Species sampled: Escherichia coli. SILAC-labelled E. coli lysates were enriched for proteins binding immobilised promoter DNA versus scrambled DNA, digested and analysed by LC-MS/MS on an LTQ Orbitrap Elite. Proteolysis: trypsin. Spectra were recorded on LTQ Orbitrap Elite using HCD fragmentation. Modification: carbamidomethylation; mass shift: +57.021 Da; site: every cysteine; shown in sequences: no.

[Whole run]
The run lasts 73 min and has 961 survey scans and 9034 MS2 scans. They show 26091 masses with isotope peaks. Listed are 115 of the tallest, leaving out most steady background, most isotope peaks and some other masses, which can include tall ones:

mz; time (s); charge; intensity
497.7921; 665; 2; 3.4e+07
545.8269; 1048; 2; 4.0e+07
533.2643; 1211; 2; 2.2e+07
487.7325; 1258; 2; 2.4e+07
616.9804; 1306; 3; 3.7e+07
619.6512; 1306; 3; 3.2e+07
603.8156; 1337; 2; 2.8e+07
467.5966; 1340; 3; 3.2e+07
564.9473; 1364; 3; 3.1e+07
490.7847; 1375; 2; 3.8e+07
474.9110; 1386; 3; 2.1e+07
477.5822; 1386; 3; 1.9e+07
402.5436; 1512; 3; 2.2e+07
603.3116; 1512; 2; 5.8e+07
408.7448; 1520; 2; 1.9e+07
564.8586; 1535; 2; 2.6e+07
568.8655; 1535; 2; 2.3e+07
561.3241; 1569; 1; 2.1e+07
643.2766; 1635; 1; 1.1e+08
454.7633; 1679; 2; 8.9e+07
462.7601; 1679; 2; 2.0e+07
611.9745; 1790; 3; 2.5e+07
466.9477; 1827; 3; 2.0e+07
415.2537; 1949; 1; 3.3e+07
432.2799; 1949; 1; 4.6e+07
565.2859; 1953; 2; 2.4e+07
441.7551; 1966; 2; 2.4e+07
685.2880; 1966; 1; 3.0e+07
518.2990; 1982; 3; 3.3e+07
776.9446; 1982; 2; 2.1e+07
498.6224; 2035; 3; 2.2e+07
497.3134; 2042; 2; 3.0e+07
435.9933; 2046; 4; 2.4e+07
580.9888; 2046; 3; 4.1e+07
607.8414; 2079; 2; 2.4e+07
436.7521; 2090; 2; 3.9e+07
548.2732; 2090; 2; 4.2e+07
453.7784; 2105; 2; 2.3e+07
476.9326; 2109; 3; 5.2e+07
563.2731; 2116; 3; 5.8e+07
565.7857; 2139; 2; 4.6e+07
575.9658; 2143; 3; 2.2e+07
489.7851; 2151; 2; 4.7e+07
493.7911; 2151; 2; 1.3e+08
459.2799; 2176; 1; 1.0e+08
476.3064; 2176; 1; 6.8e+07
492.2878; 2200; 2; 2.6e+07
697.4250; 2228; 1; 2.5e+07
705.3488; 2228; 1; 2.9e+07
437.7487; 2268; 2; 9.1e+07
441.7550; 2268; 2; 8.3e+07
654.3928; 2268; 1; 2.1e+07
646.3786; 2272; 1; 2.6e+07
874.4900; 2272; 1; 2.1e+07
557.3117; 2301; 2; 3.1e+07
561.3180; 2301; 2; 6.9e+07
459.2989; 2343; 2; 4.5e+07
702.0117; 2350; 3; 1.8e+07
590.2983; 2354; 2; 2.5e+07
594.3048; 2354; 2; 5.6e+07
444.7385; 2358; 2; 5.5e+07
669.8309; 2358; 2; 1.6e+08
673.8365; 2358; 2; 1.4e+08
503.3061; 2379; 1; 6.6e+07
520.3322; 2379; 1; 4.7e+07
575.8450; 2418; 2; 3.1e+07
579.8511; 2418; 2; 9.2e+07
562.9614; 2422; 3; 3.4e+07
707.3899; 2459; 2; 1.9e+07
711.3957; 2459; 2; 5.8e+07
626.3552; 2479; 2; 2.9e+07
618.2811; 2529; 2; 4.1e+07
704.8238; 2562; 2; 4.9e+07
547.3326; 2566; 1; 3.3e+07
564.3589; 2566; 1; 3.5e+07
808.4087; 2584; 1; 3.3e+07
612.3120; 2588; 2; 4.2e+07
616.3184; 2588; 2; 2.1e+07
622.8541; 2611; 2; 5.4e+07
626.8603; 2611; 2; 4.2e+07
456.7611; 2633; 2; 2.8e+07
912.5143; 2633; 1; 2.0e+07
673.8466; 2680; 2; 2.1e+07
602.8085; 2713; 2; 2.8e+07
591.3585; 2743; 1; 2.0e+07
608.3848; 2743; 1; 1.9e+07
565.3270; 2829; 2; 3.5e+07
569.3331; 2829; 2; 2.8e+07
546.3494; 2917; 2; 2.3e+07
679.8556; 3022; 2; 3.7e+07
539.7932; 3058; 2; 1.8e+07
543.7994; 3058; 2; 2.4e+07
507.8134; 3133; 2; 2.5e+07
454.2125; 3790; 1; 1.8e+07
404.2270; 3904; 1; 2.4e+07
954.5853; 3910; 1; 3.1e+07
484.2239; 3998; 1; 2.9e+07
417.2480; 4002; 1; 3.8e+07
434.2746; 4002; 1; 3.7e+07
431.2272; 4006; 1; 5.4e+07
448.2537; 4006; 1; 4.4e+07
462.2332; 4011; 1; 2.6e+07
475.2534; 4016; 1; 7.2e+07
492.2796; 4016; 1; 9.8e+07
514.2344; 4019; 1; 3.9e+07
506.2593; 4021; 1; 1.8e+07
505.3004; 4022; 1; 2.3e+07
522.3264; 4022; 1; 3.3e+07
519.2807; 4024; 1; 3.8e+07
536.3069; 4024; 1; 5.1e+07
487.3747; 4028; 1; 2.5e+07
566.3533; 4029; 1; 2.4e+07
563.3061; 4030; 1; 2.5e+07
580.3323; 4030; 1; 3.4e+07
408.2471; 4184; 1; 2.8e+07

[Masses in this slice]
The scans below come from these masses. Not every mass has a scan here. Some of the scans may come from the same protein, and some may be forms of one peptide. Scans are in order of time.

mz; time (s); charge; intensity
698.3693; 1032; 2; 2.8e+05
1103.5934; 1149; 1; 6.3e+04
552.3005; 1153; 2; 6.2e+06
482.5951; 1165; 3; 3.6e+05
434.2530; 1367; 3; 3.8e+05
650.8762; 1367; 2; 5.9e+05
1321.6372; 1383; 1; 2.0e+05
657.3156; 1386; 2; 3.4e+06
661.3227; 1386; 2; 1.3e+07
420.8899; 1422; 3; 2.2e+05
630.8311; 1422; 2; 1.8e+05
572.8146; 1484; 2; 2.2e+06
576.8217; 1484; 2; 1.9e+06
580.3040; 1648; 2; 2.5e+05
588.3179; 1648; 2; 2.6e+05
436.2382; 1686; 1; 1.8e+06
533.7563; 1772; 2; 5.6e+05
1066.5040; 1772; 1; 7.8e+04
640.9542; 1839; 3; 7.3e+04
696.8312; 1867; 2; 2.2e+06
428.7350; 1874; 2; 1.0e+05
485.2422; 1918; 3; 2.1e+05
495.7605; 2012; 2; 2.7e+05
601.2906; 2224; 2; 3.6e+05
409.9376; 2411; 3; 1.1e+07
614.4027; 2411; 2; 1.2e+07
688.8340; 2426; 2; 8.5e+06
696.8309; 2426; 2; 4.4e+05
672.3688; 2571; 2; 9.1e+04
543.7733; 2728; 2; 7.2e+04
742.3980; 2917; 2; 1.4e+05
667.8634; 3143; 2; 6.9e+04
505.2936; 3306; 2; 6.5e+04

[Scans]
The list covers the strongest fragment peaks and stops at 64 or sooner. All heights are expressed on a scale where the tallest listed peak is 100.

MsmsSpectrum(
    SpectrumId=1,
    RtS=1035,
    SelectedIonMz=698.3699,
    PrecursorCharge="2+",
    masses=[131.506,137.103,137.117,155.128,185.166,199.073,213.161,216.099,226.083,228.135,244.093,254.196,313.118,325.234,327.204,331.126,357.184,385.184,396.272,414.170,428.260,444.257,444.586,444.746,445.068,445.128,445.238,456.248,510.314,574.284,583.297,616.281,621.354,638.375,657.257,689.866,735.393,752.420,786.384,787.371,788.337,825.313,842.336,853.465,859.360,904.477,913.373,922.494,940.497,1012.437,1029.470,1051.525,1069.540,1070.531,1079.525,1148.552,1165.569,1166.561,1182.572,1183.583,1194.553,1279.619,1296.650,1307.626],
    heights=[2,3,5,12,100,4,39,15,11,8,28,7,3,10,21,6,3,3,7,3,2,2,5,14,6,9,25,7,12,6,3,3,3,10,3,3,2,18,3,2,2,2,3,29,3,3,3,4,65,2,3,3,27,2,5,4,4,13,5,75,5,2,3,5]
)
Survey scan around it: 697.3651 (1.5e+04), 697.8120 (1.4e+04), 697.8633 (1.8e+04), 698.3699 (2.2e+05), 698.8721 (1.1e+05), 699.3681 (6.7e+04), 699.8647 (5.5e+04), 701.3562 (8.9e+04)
Assignments:
| m/z | ion |
|---|---|
| 185.166 | a2 |
| 1183.583 | y11 |
| 940.497 | y9 |
| 213.161 | b2 |
| 853.465 | y8 |
| 244.093 | internal NE |
| 1069.540 | y10 |
| 327.204 | b3 |
| 752.420 | y7 |
| 216.099 | internal TN |
| 1166.561 | y11-NH3 |
| 510.314 | y5 |
| 155.128 | y1 |
| 226.083 | internal NE-H2O |
| 638.375 | y6 |
| 325.234 | y3 |
| 228.135 | internal IN |
| 254.196 | y2 |
| 396.272 | y4 |
| 456.248 | b4 |
| 331.126 | internal NES |
| 137.117 | y1-H2O |
| 1165.569 | y11-H2O |
| 922.494 | y9-H2O |
| 313.118 | internal NES-H2O |
| 357.184 | internal INE |
| 1051.525 | y10-H2O |
| 385.184 | internal QNAA |
| 735.393 | y7-NH3 |
| 1070.531 | y10 13C |
Proposed peptides:
1. VINESTNQNAAVK[Label:13C(6)15N(2)] (confident)
Source protein: Protein translocase subunit SecF (secF, P0AG95)

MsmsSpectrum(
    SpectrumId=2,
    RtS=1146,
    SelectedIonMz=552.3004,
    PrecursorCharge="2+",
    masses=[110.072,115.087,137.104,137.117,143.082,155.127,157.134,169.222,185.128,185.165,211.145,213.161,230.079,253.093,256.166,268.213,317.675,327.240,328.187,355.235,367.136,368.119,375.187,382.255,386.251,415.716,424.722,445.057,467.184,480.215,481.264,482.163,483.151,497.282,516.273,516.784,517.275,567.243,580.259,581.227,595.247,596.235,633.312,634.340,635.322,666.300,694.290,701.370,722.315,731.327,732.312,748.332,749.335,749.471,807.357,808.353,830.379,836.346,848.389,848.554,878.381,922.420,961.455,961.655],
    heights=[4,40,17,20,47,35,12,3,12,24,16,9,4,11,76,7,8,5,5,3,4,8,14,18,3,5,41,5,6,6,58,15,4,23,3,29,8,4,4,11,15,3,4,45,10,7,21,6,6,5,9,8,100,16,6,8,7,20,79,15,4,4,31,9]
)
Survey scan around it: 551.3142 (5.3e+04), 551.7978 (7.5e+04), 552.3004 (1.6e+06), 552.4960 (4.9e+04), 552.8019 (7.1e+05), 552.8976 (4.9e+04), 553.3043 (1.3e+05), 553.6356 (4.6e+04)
Assignments:
| m/z | ion |
|---|---|
| 256.166 | b3 |
| 481.264 | y8^2 |
| 143.082 | b2 |
| 634.340 | y5 |
| 424.722 | y7^2 |
| 115.087 | a2 |
| 155.127 | y1 |
| 516.784 | y9^2 |
| 185.165 | internal LV-CO |
| 497.282 | y4 |
| 137.117 | y1-H2O |
| 382.255 | y3 |
| 482.163 | internal DHDN |
| 375.187 | y6^2 |
| 157.134 | internal AL-CO |
| 185.128 | internal AL |
| 253.093 | internal DH |
| 213.161 | internal LV |
| 317.675 | y5^2 |
| 368.119 | internal DHD |
| 268.213 | y2 |
| 480.215 | internal HDNI |
| 467.184 | internal VDHD |
| 328.187 | internal LVD |
| 327.240 | a4 |
| 415.716 | y7-H2O^2 |
| 367.136 | internal HDN |
| 230.079 | internal DN |
| 110.072 | Imm-H |
| 355.235 | b4 |
Proposed peptides:
1. AALVDHDNIK[Label:13C(6)15N(2)] (confident)
Source protein: Osmotically-inducible protein Y (osmY, P0AFH8)

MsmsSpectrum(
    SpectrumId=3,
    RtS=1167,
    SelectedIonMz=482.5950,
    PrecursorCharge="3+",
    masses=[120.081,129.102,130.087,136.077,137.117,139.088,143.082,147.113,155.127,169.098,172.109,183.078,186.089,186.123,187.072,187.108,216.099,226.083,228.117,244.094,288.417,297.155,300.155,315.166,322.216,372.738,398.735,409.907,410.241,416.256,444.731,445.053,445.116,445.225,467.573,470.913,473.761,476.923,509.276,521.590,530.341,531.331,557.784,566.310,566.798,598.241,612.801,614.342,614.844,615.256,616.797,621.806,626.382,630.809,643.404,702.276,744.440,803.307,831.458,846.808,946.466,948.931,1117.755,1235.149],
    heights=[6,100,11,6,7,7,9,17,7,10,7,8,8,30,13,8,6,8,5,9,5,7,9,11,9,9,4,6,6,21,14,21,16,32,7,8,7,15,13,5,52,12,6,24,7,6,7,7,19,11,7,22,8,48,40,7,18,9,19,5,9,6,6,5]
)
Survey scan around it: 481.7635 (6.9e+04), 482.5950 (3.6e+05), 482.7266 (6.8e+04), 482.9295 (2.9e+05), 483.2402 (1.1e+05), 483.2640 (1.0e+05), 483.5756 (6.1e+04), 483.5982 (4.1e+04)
Assignments:
| m/z | ion |
|---|---|
| 129.102 | y1-H2O |
| 530.341 | y4 |
| 186.123 | b2 |
| 566.310 | y10^2 |
| 416.256 | y7^2 |
| 147.113 | y1 |
| 476.923 | precursor-NH3^3 |
| 187.072 | internal AD |
| 509.276 | y9^2 |
| 130.087 | y1-NH3 |
| 315.166 | b3 |
| 169.098 | b2-NH3 |
| 322.216 | y5^2 |
| 372.738 | y6^2 |
| 244.094 | internal EN |
| 186.089 | internal NA |
| 226.083 | internal EN-H2O |
| 297.155 | b3-H2O |
| 473.761 | y8^2 |
| 557.784 | y10-NH3^2 |
| 216.099 | internal EN-CO |
| 598.241 | b6-NH3 |
Proposed peptides:
1. GKENADSTLNRLK (confident)
Source protein: Cell division protein FtsN (ftsN, P29131)

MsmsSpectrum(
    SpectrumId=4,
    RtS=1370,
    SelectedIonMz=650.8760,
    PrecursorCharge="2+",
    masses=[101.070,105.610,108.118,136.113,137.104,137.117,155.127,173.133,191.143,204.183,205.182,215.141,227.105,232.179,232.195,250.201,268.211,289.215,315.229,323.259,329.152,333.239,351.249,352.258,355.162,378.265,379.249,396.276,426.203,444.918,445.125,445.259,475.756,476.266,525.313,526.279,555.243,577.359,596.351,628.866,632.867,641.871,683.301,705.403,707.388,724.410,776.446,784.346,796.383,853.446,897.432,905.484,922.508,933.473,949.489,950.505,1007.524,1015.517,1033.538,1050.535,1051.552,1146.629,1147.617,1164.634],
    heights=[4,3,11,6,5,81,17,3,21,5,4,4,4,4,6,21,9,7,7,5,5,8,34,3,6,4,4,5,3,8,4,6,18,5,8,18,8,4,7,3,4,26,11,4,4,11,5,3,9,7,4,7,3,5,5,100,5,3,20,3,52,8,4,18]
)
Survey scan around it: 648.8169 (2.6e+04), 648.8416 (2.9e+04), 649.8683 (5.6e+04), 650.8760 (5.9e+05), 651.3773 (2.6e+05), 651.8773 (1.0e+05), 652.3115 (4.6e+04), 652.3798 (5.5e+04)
Assignments:
| m/z | ion |
|---|---|
| 950.505 | y8 |
| 137.117 | y1-H2O |
| 1051.552 | y9 |
| 351.249 | b3 |
| 641.871 | precursor-H2O^2 |
| 250.201 | b2 |
| 1033.538 | b9 |
| 526.279 | y9^2 |
| 1164.634 | y10 |
| 475.756 | y8^2 |
| 155.127 | y1 |
| 724.410 | y6 |
| 683.301 | internal PEQAEQ |
| 268.211 | y2 |
| 1146.629 | b10 |
| 555.243 | internal PEQAE |
| 525.313 | y4 |
| 333.239 | b3-H2O |
| 853.446 | y7 |
| 905.484 | b8 |
| 596.351 | y5 |
| 355.162 | internal PEQ |
| 776.446 | b7 |
| 476.266 | y8^2 13C |
| 933.473 | y8-NH3 |
| 329.152 | internal EQA |
| 378.265 | y3-H2O |
| 101.070 | Imm-Q |
| 1147.617 | y10-NH3 |
| 705.403 | b6 |
| 227.105 | internal PE |
| 215.141 | internal LT |
| 707.388 | y6-NH3 |
| 352.258 | b3 13C |
| 426.203 | internal PEQA |
Proposed peptides:
1. K[Label:13C(6)15N(2)]LTPEQAEQIK[Label:13C(6)15N(2)] (confident)
Source protein: Oxygen-insensitive NAD(P)H nitroreductase (nfsB, P38489)

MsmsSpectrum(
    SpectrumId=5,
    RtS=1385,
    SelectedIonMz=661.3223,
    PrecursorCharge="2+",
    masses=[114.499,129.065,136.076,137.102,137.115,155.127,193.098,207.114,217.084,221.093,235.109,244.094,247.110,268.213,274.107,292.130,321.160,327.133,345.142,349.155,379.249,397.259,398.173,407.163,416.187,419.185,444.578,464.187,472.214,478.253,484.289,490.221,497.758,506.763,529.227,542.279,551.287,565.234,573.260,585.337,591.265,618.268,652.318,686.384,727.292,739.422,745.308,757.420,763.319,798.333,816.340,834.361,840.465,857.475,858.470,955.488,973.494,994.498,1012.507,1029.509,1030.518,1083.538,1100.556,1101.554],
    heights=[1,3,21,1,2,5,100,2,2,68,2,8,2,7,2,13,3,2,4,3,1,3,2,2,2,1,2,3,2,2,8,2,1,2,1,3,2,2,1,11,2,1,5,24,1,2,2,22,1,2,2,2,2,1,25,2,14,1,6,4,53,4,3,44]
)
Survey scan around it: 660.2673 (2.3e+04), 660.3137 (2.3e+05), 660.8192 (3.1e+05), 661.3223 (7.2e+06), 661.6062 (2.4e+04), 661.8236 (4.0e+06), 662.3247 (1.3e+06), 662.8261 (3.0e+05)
Assignments:
| m/z | ion |
|---|---|
| 193.098 | a2 |
| 221.093 | b2 |
| 1030.518 | y10 |
| 1101.554 | y11 |
| 858.470 | y8 |
| 686.384 | y6 |
| 757.420 | y7 |
| 136.076 | Imm-Y |
| 973.494 | y9 |
| 292.130 | b3 |
| 585.337 | y5 |
| 484.289 | y4 |
| 244.094 | internal AGD |
| 268.213 | y2 |
| 1012.507 | y10-H2O |
| 155.127 | y1 |
| 652.318 | precursor-H2O^2 |
| 1083.538 | y11-H2O |
| 345.142 | internal AGDT |
| 542.279 | y11-H2O^2 |
| 321.160 | a4 |
| 349.155 | b4 |
| 464.187 | b5 |
| 397.259 | y3 |
| 129.065 | internal AG |
| 235.109 | internal YA |
| 207.114 | internal YA-CO |
| 739.422 | y7-H2O |
| 551.287 | y11^2 |
| 478.253 | y9-H2O^2 |
| 137.115 | y1-H2O |
| 217.084 | internal DT |
| 506.763 | y10-H2O^2 |
| 407.163 | internal YAGD |
| 565.234 | b6 |
| 840.465 | y8-H2O |
| 274.107 | internal GDT |
| 955.488 | y9-H2O |
| 379.249 | y3-H2O |
| 419.185 | internal TTSE |
Proposed peptides:
1. GYAGDTATTSEIK[Label:13C(6)15N(2)] (confident)
Source protein: Osmotically-inducible protein Y (osmY, P0AFH8)

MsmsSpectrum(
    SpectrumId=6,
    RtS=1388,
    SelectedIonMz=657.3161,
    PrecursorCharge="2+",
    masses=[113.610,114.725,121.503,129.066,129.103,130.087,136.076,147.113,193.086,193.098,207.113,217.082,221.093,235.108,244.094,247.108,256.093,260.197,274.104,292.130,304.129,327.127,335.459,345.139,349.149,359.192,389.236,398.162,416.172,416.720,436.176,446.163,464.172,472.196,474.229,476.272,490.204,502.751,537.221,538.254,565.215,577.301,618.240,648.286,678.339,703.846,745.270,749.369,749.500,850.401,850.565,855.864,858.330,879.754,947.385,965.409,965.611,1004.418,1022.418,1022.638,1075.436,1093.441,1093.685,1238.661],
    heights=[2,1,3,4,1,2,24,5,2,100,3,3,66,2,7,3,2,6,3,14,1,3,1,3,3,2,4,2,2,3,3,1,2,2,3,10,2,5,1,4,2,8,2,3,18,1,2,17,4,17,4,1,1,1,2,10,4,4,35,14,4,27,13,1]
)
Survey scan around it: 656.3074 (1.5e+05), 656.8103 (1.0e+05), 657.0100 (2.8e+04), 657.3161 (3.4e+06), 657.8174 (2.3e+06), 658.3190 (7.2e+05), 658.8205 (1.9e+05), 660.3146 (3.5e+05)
Compared with scan 5, the neutral mass is about 8.01 Da lighter. The peaks in common include that scan's b2, b3 and b4. Shifted by that mass: that scan's y1 to 147.113, y2 to 260.197, y3 to 389.236, y4 to 476.272.
Assignments:
| m/z | ion |
|---|---|
| 193.098 | a2 |
| 221.093 | b2 |
| 136.076 | Imm-Y |
| 292.130 | b3 |
| 476.272 | y4 |
| 577.301 | y5 |
| 244.094 | internal AGD |
| 260.197 | y2 |
| 147.113 | y1 |
| 502.751 | y10-H2O^2 |
| 129.066 | internal AG |
| 538.254 | y11-H2O^2 |
| 389.236 | y3 |
| 474.229 | y9-H2O^2 |
| 345.139 | internal AGDT |
| 436.176 | a5 |
| 217.082 | internal DT |
| 274.104 | internal GDT |
| 416.720 | y8-H2O^2 |
| 349.149 | b4 |
| 648.286 | precursor-H2O^2 |
| 207.113 | internal YA-CO |
| 464.172 | b5 |
| 256.093 | internal GDT-H2O |
| 565.215 | b6 |
| 130.087 | y1-NH3 |
| 618.240 | b7-H2O |
| 235.108 | internal YA |
| 446.163 | b5-H2O |
| 129.103 | y1-H2O |
| 537.221 | a6 |
Proposed peptides:
1. GYAGDTATTSEIK (confident)
Source protein: Osmotically-inducible protein Y (osmY, P0AFH8)

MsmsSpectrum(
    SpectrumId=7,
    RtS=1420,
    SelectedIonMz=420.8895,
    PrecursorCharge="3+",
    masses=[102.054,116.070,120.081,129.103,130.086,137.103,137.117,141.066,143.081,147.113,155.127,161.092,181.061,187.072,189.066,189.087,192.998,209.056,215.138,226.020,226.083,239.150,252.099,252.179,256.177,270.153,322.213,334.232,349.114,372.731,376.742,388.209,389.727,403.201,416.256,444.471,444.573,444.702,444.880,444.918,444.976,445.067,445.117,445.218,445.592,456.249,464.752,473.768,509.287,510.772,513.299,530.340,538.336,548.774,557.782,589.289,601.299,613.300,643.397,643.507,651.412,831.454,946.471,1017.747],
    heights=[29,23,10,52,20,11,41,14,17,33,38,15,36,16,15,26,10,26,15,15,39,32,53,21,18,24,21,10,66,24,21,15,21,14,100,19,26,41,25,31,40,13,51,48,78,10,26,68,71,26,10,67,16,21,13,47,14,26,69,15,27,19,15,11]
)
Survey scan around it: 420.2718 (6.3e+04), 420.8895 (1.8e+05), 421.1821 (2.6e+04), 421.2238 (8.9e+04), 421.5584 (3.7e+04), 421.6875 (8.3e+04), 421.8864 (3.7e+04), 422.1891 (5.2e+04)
Against scan 3, this peptide measures about 185.12 Da lighter. Recurring here: scan 3's y1, y4, y5^2, y6^2, y7^2, y8^2 and y9^2.
Assignments:
| m/z | ion |
|---|---|
| 416.256 | y7^2 |
| 509.287 | y9^2 |
| 473.768 | y8^2 |
| 530.340 | y4 |
| 129.103 | y1-H2O |
| 226.083 | b2-H2O |
| 147.113 | y1 |
| 102.054 | a1 |
| 464.752 | y8-H2O^2 |
| 372.731 | y6^2 |
| 322.213 | y5^2 |
| 548.774 | b10-H2O^2 |
| 130.086 | y1-NH3 |
| 557.782 | b10^2 |
| 513.299 | y4-NH3 |
Proposed peptides:
1. ENADSTLNRLK (confident)
Source protein: Cell division protein FtsN (ftsN, P29131)

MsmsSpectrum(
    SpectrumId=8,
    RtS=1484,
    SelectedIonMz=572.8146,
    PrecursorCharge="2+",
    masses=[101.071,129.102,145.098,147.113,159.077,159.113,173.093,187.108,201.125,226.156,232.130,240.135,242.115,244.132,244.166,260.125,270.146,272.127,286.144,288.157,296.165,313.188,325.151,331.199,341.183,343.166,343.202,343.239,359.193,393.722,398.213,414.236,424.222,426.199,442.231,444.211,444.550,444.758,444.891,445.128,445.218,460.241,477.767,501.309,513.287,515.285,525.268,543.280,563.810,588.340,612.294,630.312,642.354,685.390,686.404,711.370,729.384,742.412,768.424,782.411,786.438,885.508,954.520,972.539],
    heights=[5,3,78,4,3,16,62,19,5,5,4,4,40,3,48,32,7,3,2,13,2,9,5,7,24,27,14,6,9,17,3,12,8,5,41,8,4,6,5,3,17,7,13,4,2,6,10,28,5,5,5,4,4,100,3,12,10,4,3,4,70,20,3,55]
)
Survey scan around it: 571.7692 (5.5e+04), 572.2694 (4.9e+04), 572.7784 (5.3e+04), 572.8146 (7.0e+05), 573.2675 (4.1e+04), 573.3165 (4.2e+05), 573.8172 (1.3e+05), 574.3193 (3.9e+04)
Assignments:
| m/z | ion |
|---|---|
| 685.390 | y7 |
| 145.098 | a2 |
| 786.438 | y8 |
| 173.093 | b2 |
| 972.539 | y10 |
| 244.166 | y2 |
| 442.231 | b5-H2O |
| 242.115 | b3-H2O |
| 260.125 | b3 |
| 343.166 | internal PSSA |
| 341.183 | b4-H2O |
| 885.508 | y9 |
| 187.108 | internal SV |
| 393.722 | y8^2 |
| 159.113 | internal SV-CO |
| 343.202 | y7^2 |
| 288.157 | internal SVT |
| 477.767 | y10-H2O^2 |
| 359.193 | b4 |
| 270.146 | internal SVT-H2O |
| 460.241 | b5 |
| 331.199 | a4 |
| 343.239 | y3 |
| 563.810 | precursor-H2O^2 |
| 201.125 | internal VT |
| 226.156 | y2-H2O |
| 588.340 | y6 |
| 147.113 | y1 |
| 232.130 | a3 |
| 501.309 | y5 |
| 954.520 | y10-H2O |
| 686.404 | y7 13C |
| 159.077 | internal AS |
| 272.127 | internal PSS |
| 768.424 | y8-H2O |
| 129.102 | y1-H2O |
| 286.144 | internal TPS |
| 513.287 | y11-H2O^2 |
Proposed peptides:
1. TASVTPSSAVPK (confident)
Source protein: Uncharacterized lipoprotein YgeR (ygeR, Q46798)

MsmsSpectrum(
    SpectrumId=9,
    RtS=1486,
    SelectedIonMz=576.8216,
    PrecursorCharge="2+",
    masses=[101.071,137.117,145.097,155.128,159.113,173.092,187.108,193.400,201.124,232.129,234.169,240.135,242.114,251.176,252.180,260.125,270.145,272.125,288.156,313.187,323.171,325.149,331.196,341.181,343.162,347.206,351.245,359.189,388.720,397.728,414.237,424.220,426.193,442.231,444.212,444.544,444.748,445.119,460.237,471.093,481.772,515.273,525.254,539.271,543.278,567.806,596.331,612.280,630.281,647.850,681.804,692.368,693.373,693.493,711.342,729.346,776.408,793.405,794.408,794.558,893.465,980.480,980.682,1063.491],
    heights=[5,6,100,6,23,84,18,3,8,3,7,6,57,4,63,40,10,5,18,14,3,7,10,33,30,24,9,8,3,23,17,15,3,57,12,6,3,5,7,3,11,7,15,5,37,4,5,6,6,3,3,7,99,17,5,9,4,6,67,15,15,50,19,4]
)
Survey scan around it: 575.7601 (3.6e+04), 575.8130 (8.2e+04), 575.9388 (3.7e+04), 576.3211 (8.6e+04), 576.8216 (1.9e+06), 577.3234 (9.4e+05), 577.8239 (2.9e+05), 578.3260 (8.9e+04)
Against scan 8, this peptide measures about 8.01 Da heavier. Recurring here: that scan's b2, b3, b4 and b5. Moved by the same mass, divided by the ion's charge: scan 8's y1 to 155.128, y2 to 252.180, y3 to 351.245, y7^2 to 347.206, y8^2 to 397.728.
Assignments:
| m/z | ion |
|---|---|
| 145.097 | a2 |
| 173.092 | b2 |
| 252.180 | y2 |
| 242.114 | b3-H2O |
| 442.231 | b5-H2O |
| 260.125 | b3 |
| 341.181 | b4-H2O |
| 343.162 | internal PSSA |
| 347.206 | y7^2 |
| 159.113 | internal SV-CO |
| 397.728 | y8^2 |
| 187.108 | internal SV |
| 288.156 | internal SVT |
| 481.772 | y10-H2O^2 |
| 331.196 | a4 |
| 270.145 | internal SVT-H2O |
| 351.245 | y3 |
| 201.124 | internal VT |
| 359.189 | b4 |
| 234.169 | y2-H2O |
| 460.237 | b5 |
| 155.128 | y1 |
| 137.117 | y1-H2O |
| 272.125 | internal PSS |
| 539.271 | b6-H2O |
| 567.806 | precursor-H2O^2 |
| 388.720 | y8-H2O^2 |
| 232.129 | a3 |
Proposed peptides:
1. TASVTPSSAVPK[Label:13C(6)15N(2)] (confident)
Source protein: Uncharacterized lipoprotein YgeR (ygeR, Q46798)

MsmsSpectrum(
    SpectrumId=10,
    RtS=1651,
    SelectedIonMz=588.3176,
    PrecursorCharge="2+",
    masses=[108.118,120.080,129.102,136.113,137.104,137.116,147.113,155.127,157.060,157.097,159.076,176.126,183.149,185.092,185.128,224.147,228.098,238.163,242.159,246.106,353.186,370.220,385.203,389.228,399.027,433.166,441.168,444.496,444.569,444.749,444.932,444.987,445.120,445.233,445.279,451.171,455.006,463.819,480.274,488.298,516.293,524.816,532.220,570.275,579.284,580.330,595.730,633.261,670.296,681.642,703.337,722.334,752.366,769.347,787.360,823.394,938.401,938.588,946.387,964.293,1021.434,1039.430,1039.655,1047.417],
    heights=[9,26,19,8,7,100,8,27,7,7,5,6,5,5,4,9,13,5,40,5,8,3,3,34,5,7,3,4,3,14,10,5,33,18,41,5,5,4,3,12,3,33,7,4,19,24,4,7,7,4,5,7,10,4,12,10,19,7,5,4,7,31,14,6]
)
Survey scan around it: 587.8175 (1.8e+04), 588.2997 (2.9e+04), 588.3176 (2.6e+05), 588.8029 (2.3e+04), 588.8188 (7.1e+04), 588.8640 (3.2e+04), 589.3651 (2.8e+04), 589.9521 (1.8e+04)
Assignments:
| m/z | ion |
|---|---|
| 137.116 | y1-H2O |
| 242.159 | y2 |
| 389.228 | y3 |
| 155.127 | y1 |
| 120.080 | Imm-F |
| 488.298 | y4 |
| 224.147 | y2-H2O |
| 353.186 | b3 |
| 238.163 | b2 |
| 570.275 | b5-NH3 |
| 385.203 | b7-H2O^2 |
Proposed peptides:
1. K[Label:13C(6)15N(2)]TDAYTVFSK[Label:13C(6)15N(2)] (confident)
Source protein: Toxin YhaV (yhaV, P64595)

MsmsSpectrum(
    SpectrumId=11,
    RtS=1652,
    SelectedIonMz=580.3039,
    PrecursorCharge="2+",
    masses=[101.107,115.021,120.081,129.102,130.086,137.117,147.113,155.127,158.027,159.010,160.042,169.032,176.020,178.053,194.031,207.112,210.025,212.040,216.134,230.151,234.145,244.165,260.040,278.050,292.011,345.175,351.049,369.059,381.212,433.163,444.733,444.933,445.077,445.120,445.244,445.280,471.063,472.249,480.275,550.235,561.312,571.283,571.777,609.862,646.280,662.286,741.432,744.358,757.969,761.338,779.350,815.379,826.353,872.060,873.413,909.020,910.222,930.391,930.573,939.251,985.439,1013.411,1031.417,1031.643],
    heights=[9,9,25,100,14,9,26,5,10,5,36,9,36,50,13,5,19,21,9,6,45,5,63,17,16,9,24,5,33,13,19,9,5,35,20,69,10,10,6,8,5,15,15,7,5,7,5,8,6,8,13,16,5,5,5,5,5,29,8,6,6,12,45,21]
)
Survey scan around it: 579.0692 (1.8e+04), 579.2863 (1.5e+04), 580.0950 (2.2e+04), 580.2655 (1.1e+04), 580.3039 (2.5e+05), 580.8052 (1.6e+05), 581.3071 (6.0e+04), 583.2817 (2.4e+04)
Assignments:
| m/z | ion |
|---|---|
| 129.102 | y1-H2O |
| 234.145 | y2 |
| 381.212 | y3 |
| 147.113 | y1 |
| 120.081 | Imm-F |
| 130.086 | y1-NH3 |
| 101.107 | a1 |
| 345.175 | b3 |
| 216.134 | y2-H2O |
| 480.275 | y4 |
| 230.151 | b2 |
Proposed peptides:
1. KTDAYTVFSK (confident)
Source protein: Toxin YhaV (yhaV, P64595)

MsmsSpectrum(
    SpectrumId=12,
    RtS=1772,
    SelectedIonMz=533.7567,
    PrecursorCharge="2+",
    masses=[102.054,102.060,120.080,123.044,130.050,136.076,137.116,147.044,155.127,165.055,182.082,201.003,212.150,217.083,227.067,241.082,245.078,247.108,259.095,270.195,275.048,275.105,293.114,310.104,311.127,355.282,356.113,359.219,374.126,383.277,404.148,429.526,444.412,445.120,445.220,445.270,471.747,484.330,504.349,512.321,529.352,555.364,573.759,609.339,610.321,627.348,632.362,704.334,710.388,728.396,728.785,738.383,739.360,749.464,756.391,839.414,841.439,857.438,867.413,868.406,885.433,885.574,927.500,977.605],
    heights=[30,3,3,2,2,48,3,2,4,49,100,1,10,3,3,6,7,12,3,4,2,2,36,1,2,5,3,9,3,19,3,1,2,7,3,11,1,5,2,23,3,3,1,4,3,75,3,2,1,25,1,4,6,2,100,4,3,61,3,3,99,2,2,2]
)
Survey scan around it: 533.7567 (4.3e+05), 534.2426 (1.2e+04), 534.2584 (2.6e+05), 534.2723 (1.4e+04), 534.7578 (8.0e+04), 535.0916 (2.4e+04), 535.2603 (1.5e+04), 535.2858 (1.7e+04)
Assignments:
| m/z | ion |
|---|---|
| 756.391 | b6 |
| 182.082 | y1 |
| 885.433 | b7 |
| 627.348 | b5 |
| 857.438 | a7 |
| 136.076 | Imm-Y |
| 293.114 | y2-H2O |
| 102.054 | Imm-E |
| 728.396 | a6 |
| 512.321 | b4 |
| 383.277 | b3 |
| 245.078 | internal ED |
| 739.360 | b6-NH3 |
| 241.082 | internal EE-H2O |
| 355.282 | a3 |
| 484.330 | a4 |
| 270.195 | b2 |
| 609.339 | b5-H2O |
| 738.383 | b6-H2O |
| 227.067 | internal ED-H2O |
| 259.095 | internal EE |
| 868.406 | b7-NH3 |
| 374.126 | internal EDE |
| 217.083 | internal ED-CO |
| 356.113 | internal EDE-H2O |
| 610.321 | b5-NH3 |
| 311.127 | y2 |
Proposed peptides:
1. RLIEDEEY (confident)
Source protein: Acetyltransferase YpeA (ypeA, P63421)

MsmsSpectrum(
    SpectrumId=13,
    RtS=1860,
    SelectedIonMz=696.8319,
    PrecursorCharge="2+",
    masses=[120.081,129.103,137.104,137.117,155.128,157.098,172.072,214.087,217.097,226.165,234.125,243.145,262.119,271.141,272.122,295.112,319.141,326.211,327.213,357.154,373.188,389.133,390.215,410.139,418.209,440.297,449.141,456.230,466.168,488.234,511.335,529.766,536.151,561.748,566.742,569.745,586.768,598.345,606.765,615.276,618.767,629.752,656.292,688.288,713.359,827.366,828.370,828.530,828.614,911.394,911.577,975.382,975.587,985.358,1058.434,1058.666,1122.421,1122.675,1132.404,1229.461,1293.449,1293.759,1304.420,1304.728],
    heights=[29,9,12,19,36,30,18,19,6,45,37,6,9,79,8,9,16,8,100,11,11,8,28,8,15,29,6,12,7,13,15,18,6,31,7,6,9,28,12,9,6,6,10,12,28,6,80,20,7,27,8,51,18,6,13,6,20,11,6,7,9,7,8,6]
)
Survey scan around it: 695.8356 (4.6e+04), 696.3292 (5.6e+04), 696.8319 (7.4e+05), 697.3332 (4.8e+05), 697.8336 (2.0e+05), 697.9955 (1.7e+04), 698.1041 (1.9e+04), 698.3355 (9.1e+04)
Assignments:
| m/z | ion |
|---|---|
| 327.213 | y3 |
| 271.141 | b3 |
| 226.165 | y2 |
| 234.125 | internal NF-CO |
| 155.128 | y1 |
| 157.098 | b2 |
| 440.297 | y4 |
| 120.081 | Imm-F |
| 390.215 | a4 |
| 137.117 | y1-H2O |
| 172.072 | internal GN |
| 319.141 | internal GNF |
| 511.335 | y5 |
| 418.209 | b4 |
| 488.234 | y9^2 |
| 456.230 | y9-CH4SO^2 |
| 129.103 | a2 |
| 262.119 | internal NF |
| 295.112 | internal FM[Oxidation] |
| 389.133 | internal DDSA |
| 410.139 | internal FM[Oxidation]D |
| 243.145 | a3 |
Proposed peptides:
1. VGNFM[Oxidation]DDSAITAK[Label:13C(6)15N(2)] (confident)
Source protein: Osmotically-inducible protein Y (osmY, P0AFH8)

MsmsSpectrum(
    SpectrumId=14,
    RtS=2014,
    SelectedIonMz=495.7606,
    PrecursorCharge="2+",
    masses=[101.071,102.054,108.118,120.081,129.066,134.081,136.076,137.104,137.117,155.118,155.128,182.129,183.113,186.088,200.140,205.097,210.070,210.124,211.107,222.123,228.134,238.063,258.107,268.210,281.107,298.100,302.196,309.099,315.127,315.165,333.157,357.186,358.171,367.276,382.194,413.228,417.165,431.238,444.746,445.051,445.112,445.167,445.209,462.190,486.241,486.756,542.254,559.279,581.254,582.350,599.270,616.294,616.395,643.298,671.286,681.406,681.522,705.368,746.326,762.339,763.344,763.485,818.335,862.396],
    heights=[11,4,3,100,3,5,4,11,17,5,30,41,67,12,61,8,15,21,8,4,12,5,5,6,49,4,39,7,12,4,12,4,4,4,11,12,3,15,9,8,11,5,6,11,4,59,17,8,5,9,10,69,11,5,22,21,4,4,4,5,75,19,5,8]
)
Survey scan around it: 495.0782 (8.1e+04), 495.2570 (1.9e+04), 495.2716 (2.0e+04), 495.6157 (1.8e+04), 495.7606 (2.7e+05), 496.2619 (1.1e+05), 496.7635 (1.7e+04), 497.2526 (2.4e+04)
Assignments:
| m/z | ion |
|---|---|
| 120.081 | Imm-F |
| 200.140 | a2 |
| 486.756 | precursor-H2O^2 |
| 302.196 | y2 |
| 155.128 | y1 |
| 210.124 | b2-H2O |
| 137.117 | y1-H2O |
| 542.254 | b5-H2O |
| 431.238 | y3 |
| 228.134 | b2 |
| 333.157 | internal FGQ |
| 413.228 | y3-H2O |
| 315.127 | internal GQE |
| 186.088 | internal GQ |
| 382.194 | y6^2 |
| 101.071 | a1 |
| 559.279 | y4 |
| 205.097 | internal FG |
| 211.107 | b2-NH3 |
| 258.107 | internal QE |
| 102.054 | Imm-E |
| 358.171 | b3-NH3 |
| 357.186 | b3-H2O |
Proposed peptides:
1. QVFGQEFK[Label:13C(6)15N(2)] (confident)
Source protein: Orotidine 5'-phosphate decarboxylase (pyrF, P58640)

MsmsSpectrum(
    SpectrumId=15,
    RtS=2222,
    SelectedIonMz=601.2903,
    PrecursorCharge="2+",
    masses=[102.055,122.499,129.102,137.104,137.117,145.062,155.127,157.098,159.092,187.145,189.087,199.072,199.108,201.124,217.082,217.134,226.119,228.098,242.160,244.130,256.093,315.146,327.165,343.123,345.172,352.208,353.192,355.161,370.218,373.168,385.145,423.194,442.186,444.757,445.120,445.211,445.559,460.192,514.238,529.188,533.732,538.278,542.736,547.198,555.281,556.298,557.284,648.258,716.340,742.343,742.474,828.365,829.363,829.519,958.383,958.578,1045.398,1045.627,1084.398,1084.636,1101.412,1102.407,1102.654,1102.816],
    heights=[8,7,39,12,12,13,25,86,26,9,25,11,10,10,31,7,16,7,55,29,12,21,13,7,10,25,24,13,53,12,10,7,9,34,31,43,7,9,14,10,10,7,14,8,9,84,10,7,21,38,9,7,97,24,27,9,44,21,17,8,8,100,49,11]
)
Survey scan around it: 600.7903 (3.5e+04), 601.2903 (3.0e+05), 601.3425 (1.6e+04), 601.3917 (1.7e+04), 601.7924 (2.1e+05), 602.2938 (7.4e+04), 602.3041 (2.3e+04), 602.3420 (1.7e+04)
Assignments:
| m/z | ion |
|---|---|
| 157.098 | b2 |
| 556.298 | y4 |
| 242.160 | y2 |
| 370.218 | y3 |
| 129.102 | a2 |
| 244.130 | b3 |
| 159.092 | Imm-W |
| 155.127 | y1 |
| 352.208 | y3-H2O |
| 353.192 | y3-NH3 |
| 226.119 | b3-H2O |
| 514.238 | y8-H2O^2 |
| 355.161 | b4-H2O |
| 137.117 | y1-H2O |
| 373.168 | b4 |
| 345.172 | a4 |
| 460.192 | internal SWW |
| 442.186 | internal SWW-H2O |
| 102.055 | Imm-E |
Proposed peptides:
1. VGSESWWQSK[Label:13C(6)15N(2)] (confident)
Source protein: Iron(III) enterobactin esterase (fes, P13039)

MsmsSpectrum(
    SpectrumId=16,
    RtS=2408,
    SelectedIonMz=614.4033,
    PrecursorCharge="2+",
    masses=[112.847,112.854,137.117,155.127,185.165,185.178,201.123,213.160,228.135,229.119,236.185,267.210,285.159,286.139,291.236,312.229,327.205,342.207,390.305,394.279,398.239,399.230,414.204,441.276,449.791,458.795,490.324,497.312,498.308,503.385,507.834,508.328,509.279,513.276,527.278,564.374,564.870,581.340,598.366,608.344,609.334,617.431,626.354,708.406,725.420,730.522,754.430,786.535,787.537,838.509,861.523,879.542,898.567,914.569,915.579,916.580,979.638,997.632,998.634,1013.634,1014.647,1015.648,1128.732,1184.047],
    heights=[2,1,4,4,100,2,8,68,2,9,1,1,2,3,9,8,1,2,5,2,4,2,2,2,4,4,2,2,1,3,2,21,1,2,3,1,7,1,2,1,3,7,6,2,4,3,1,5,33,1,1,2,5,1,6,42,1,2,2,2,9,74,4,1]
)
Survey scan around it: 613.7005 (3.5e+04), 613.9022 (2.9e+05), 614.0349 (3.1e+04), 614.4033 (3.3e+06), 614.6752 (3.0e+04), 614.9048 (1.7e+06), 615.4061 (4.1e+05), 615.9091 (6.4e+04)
Assignments:
| m/z | ion |
|---|---|
| 185.165 | a2 |
| 1015.648 | y9 |
| 213.160 | b2 |
| 916.580 | y8 |
| 787.537 | y7 |
| 508.328 | y9^2 |
| 291.236 | y2 |
| 229.119 | internal VE |
| 201.123 | internal VE-CO |
| 312.229 | b3 |
| 564.870 | y10^2 |
| 617.431 | y5 |
| 390.305 | y3 |
| 898.567 | y8-H2O |
| 458.795 | y8^2 |
| 398.239 | internal GINL |
| 725.420 | b7 |
| 137.117 | y1-H2O |
| 1128.732 | y10 |
| 155.127 | y1 |
| 449.791 | y8-H2O^2 |
| 503.385 | y4 |
| 286.139 | internal VEG |
| 730.522 | y6 |
| 414.204 | internal EGIN |
| 998.634 | y9-H2O 13C |
| 342.207 | internal IVE |
| 441.276 | b4 |
| 997.632 | y9-H2O |
| 399.230 | internal IVEG |
| 228.135 | internal IN |
| 285.159 | internal GIN |
| 838.509 | b8 |
| 327.205 | internal NLV |
| 236.185 | internal VK[Label:13C(6)15N(2)] |
Proposed peptides:
1. VIVEGINLVK[Label:13C(6)15N(2)]K[Label:13C(6)15N(2)] (confident)
Source protein: Large ribosomal subunit protein uL24 (rplX, P60625)

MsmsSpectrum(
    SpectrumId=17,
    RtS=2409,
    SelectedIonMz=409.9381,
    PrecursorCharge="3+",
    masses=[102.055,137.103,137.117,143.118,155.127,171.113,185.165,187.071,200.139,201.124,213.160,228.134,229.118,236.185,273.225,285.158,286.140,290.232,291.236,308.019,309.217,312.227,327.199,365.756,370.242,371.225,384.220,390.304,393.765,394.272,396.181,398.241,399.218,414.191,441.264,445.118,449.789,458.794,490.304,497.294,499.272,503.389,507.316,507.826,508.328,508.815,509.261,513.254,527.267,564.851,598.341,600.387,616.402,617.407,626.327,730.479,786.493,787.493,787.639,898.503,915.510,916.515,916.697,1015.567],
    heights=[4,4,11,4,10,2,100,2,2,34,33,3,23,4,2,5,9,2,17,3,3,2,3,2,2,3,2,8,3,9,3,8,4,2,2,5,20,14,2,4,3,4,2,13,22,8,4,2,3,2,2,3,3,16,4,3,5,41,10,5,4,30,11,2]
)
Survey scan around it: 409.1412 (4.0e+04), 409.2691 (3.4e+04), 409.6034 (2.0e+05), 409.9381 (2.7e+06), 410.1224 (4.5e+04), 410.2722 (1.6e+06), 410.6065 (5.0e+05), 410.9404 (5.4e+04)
The same neutral mass as scan 16, at another charge and at about the same time. Shared peaks include scan 16's b3, b4, y1, y2, y3, y4, y8^2 and y9^2.
Assignments:
| m/z | ion |
|---|---|
| 185.165 | a2 |
| 201.124 | internal VE-CO |
| 213.160 | b2 |
| 229.118 | internal VE |
| 508.328 | y9^2 |
| 449.789 | y8-H2O^2 |
| 291.236 | y2 |
| 458.794 | y8^2 |
| 137.117 | y1-H2O |
| 155.127 | y1 |
| 286.140 | internal VEG |
| 394.272 | y7^2 |
| 390.304 | y3 |
| 398.241 | internal GINL |
| 285.158 | internal GIN |
| 503.389 | y4 |
| 236.185 | internal VK[Label:13C(6)15N(2)] |
| 399.218 | internal IVEG |
| 102.055 | Imm-E |
| 143.118 | internal GI-CO |
| 228.134 | internal IN |
| 327.199 | internal NLV |
| 309.217 | y5^2 |
| 414.191 | internal EGIN |
| 171.113 | internal GI |
| 273.225 | y2-H2O |
| 187.071 | internal EG |
| 200.139 | internal IN-CO |
| 441.264 | b4 |
| 365.756 | y6^2 |
| 312.227 | b3 |
Proposed peptides:
1. VIVEGINLVK[Label:13C(6)15N(2)]K[Label:13C(6)15N(2)] (confident)
Source protein: Large ribosomal subunit protein uL24 (rplX, P60625)

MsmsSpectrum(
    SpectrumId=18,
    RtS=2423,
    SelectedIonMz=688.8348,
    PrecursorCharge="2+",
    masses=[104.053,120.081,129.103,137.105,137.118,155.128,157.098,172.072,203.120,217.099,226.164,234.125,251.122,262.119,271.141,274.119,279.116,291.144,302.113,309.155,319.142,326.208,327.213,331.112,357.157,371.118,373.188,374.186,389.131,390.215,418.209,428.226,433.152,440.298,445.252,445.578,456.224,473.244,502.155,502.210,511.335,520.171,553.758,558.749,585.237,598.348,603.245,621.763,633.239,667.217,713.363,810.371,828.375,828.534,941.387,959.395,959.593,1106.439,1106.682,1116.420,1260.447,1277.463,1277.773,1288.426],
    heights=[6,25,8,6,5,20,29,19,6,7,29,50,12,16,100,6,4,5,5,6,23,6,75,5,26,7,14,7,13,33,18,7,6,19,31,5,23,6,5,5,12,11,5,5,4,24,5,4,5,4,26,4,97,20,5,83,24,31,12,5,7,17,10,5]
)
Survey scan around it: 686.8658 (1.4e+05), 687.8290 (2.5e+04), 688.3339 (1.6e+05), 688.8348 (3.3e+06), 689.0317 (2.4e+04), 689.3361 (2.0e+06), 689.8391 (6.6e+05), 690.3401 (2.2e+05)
Compared with scan 13, the neutral mass is about 15.99 Da lighter. Shared peaks include that scan's b2, b3, b4, y1, y2, y3, y4 and y5.
Assignments:
| m/z | ion |
|---|---|
| 271.141 | b3 |
| 327.213 | y3 |
| 390.215 | a4 |
| 157.098 | b2 |
| 226.164 | y2 |
| 120.081 | Imm-F |
| 319.142 | internal GNF |
| 155.128 | y1 |
| 440.298 | y4 |
| 418.209 | b4 |
| 389.131 | internal DDSA |
| 511.335 | y5 |
| 129.103 | a2 |
| 104.053 | Imm-M |
| 137.118 | y1-H2O |
Proposed peptides:
1. VGNFMDDSAITAK[Label:13C(6)15N(2)] (confident)
Source protein: Osmotically-inducible protein Y (osmY, P0AFH8)

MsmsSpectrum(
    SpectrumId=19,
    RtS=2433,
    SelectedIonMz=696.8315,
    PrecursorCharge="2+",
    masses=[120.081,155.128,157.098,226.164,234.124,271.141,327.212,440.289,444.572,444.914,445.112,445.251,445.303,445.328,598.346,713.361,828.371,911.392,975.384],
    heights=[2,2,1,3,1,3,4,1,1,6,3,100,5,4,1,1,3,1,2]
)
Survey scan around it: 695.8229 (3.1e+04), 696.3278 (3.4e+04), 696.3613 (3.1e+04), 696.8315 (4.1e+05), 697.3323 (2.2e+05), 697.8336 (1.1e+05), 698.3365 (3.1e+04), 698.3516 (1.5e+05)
The same precursor as scan 13, but 10 min later. Shared peaks include that scan's b2, b3, y1, y2, y3 and y4.
Assignments:
| m/z | ion |
|---|---|
| 327.212 | y3 |
| 271.141 | b3 |
| 226.164 | y2 |
| 120.081 | Imm-F |
| 155.128 | y1 |
| 440.289 | y4 |
| 157.098 | b2 |
Proposed peptides:
1. VGNFM[Oxidation]DDSAITAK[Label:13C(6)15N(2)] (fairly confident)
Source protein: Osmotically-inducible protein Y (osmY, P0AFH8)

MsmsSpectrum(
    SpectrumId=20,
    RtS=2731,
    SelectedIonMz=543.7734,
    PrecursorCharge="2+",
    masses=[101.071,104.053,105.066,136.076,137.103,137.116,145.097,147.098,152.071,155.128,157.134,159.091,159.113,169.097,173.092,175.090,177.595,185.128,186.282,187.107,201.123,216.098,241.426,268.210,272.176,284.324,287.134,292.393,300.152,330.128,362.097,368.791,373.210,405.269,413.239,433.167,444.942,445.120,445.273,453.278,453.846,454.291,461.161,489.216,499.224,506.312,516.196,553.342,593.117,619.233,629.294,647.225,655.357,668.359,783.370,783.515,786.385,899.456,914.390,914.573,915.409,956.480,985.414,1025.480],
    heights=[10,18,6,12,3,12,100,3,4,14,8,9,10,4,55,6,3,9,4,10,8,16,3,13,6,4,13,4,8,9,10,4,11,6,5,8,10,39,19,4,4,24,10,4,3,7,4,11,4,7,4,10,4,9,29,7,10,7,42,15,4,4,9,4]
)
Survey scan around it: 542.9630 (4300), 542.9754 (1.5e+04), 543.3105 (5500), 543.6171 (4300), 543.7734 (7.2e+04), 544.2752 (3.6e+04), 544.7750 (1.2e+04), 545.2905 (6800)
Assignments:
| m/z | ion |
|---|---|
| 145.097 | a2 |
| 173.092 | b2 |
| 914.390 | b8-H2O |
| 454.291 | y3 |
| 104.053 | Imm-M |
| 155.128 | y1 |
| 268.210 | y2 |
| 137.116 | y1-H2O |
| 553.342 | y4 |
| 362.097 | internal MDD |
| 330.128 | internal DDV |
| 159.091 | Imm-W |
Proposed peptides:
1. TAMDDVWLK[Label:13C(6)15N(2)] (confident)
Source protein: Oxygen-insensitive NAD(P)H nitroreductase (nfsB, P38489)

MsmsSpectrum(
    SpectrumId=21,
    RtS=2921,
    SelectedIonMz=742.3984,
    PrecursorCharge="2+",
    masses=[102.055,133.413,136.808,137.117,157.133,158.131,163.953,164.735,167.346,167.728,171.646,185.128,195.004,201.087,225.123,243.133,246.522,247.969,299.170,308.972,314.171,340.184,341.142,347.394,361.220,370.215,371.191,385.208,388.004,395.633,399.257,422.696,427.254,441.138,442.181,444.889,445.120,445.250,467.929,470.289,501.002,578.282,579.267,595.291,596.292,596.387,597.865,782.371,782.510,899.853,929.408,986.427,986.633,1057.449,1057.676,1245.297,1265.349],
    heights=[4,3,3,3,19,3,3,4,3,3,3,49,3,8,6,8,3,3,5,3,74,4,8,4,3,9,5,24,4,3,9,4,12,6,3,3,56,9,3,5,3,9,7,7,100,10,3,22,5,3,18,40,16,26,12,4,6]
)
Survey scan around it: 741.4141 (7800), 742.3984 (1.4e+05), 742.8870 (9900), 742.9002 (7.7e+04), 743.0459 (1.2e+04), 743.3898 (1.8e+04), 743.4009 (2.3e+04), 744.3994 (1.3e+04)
Assignments:
| m/z | ion |
|---|---|
| 314.171 | b3 |
| 185.128 | b2 |
| 385.208 | internal AELA |
| 157.133 | a2 |
| 427.254 | b4 |
| 399.257 | a4 |
| 370.215 | y3 |
| 201.087 | internal AE |
| 341.142 | internal PEN |
| 243.133 | internal EL |
| 225.123 | internal EL-H2O |
| 371.191 | internal ELAG |
| 102.055 | Imm-E |
| 137.117 | y1-H2O |
Proposed peptides:
1. IAELAGFSVPENTK[Label:13C(6)15N(2)] (leaning)
Source protein: Bifunctional aldehyde-alcohol dehydrogenase AdhE (adhE, P0A9Q8), if the peptide is right

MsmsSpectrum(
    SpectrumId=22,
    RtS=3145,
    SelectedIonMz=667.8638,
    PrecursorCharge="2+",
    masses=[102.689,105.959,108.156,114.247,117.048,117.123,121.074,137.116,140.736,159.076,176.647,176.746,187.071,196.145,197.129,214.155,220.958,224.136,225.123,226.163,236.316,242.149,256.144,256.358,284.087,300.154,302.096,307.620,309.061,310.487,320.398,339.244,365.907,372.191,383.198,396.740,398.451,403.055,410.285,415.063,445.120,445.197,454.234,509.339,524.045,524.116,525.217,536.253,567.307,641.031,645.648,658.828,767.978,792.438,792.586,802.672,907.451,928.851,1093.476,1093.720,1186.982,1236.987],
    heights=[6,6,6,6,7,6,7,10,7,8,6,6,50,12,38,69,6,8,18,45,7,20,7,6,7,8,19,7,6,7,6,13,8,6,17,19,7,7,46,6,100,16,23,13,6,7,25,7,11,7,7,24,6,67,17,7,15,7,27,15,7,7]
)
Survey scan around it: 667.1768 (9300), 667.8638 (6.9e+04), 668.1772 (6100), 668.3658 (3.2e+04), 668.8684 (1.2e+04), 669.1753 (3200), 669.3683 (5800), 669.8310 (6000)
Assignments:
| m/z | ion |
|---|---|
| 214.155 | a2 |
| 410.285 | y4 |
| 226.163 | y2 |
| 525.217 | b5-H2O |
| 454.234 | internal PWVA |
| 242.149 | b2 |
| 302.096 | internal GED |
| 396.740 | y7^2 |
| 225.123 | b2-NH3 |
| 907.451 | b8-H2O |
| 509.339 | y5 |
| 339.244 | y3 |
| 137.116 | y1-H2O |
| 224.136 | b2-H2O |
| 300.154 | internal LGE |
| 284.087 | internal GED-H2O |
Proposed peptides:
1. QLGEDPWVAIAK[Label:13C(6)15N(2)] (confident)
Source protein: Small ribosomal subunit protein bS1 (rpsA, P0AG69)

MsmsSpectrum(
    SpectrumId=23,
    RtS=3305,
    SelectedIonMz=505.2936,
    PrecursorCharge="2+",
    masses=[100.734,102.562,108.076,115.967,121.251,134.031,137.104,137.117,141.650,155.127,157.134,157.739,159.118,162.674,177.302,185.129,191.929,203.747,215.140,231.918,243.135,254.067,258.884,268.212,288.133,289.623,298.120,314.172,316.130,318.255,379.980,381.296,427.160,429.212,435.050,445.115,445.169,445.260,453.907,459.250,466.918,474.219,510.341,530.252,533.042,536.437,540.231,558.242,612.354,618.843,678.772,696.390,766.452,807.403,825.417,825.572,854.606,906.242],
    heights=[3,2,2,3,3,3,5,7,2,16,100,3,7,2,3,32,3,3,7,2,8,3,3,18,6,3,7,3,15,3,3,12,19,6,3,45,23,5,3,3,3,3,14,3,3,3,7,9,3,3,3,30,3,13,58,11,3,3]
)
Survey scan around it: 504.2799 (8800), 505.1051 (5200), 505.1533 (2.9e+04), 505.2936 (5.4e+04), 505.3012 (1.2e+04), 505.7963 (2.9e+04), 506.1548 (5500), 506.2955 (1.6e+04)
Assignments:
| m/z | ion |
|---|---|
| 157.134 | a2 |
| 185.129 | b2 |
| 445.169 | internal EWE |
| 427.160 | internal EWE-H2O |
| 268.212 | y2 |
| 155.127 | y1 |
| 510.341 | y4 |
| 381.296 | y3 |
| 137.117 | y1-H2O |
| 429.212 | internal LEW |
| 314.172 | b3 |
Proposed peptides:
1. ALEWEILK[Label:13C(6)15N(2)] (confident)
Source protein: Iron uptake system component EfeO (efeO, Q8XAS6)

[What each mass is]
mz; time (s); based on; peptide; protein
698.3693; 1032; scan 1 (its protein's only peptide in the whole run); VINESTNQNAAVK[Label:13C(6)15N(2)]; secF (rests on one peptide)
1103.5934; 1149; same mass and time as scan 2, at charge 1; AALVDHDNIK[Label:13C(6)15N(2)]; osmY
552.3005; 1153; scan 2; AALVDHDNIK[Label:13C(6)15N(2)]; osmY
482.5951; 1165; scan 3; GKENADSTLNRLK; ftsN
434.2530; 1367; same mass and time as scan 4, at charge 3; K[Label:13C(6)15N(2)]LTPEQAEQIK[Label:13C(6)15N(2)]; nfsB
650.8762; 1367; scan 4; K[Label:13C(6)15N(2)]LTPEQAEQIK[Label:13C(6)15N(2)]; nfsB
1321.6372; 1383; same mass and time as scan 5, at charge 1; GYAGDTATTSEIK[Label:13C(6)15N(2)]; osmY
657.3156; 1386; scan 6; GYAGDTATTSEIK; osmY
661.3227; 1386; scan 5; GYAGDTATTSEIK[Label:13C(6)15N(2)]; osmY
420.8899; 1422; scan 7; ENADSTLNRLK; ftsN
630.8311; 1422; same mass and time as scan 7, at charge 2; ENADSTLNRLK; ftsN
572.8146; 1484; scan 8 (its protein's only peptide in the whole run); TASVTPSSAVPK; ygeR (rests on one peptide)
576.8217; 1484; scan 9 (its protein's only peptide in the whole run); TASVTPSSAVPK[Label:13C(6)15N(2)]; ygeR (rests on one peptide)
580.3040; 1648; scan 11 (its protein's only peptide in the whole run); KTDAYTVFSK; yhaV (rests on one peptide)
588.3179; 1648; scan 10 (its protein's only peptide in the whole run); K[Label:13C(6)15N(2)]TDAYTVFSK[Label:13C(6)15N(2)]; yhaV (rests on one peptide)
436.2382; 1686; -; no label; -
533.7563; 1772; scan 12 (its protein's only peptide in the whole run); RLIEDEEY; ypeA (rests on one peptide)
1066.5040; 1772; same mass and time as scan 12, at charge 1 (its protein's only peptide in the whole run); RLIEDEEY; ypeA (rests on one peptide)
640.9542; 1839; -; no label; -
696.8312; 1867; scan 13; VGNFM[Oxidation]DDSAITAK[Label:13C(6)15N(2)]; osmY
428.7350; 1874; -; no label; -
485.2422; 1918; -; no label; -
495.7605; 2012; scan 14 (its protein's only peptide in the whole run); QVFGQEFK[Label:13C(6)15N(2)]; pyrF (rests on one peptide)
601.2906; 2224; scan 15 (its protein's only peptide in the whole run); VGSESWWQSK[Label:13C(6)15N(2)]; fes (rests on one peptide)
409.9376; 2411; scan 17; VIVEGINLVK[Label:13C(6)15N(2)]K[Label:13C(6)15N(2)]; rplX
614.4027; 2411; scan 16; VIVEGINLVK[Label:13C(6)15N(2)]K[Label:13C(6)15N(2)]; rplX
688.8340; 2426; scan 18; VGNFMDDSAITAK[Label:13C(6)15N(2)]; osmY
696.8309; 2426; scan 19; VGNFM[Oxidation]DDSAITAK[Label:13C(6)15N(2)]; osmY
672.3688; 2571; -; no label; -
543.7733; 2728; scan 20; TAMDDVWLK[Label:13C(6)15N(2)]; nfsB
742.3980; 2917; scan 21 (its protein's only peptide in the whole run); IAELAGFSVPENTK[Label:13C(6)15N(2)] (uncertain); adhE, if the peptide is right (rests on one peptide)
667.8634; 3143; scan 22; QLGEDPWVAIAK[Label:13C(6)15N(2)]; rpsA
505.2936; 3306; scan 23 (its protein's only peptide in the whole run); ALEWEILK[Label:13C(6)15N(2)]; efeO (rests on one peptide)

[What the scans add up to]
- Scans 2, 5, 6, 13, 18 and 19: 3 peptides of Osmotically-inducible protein Y (osmY, P0AFH8). These scans cover residues 50-62, 65-74 and 131-143 of its 201 residues.
- Scans 3 and 7: 2 peptides of Cell division protein FtsN (ftsN, P29131). These scans cover residues 293-305 of its 319 residues.
- Scans 4 and 20: 2 peptides of Oxygen-insensitive NAD(P)H nitroreductase (nfsB, P38489). These scans cover residues 21-31 and 88-96 of its 217 residues.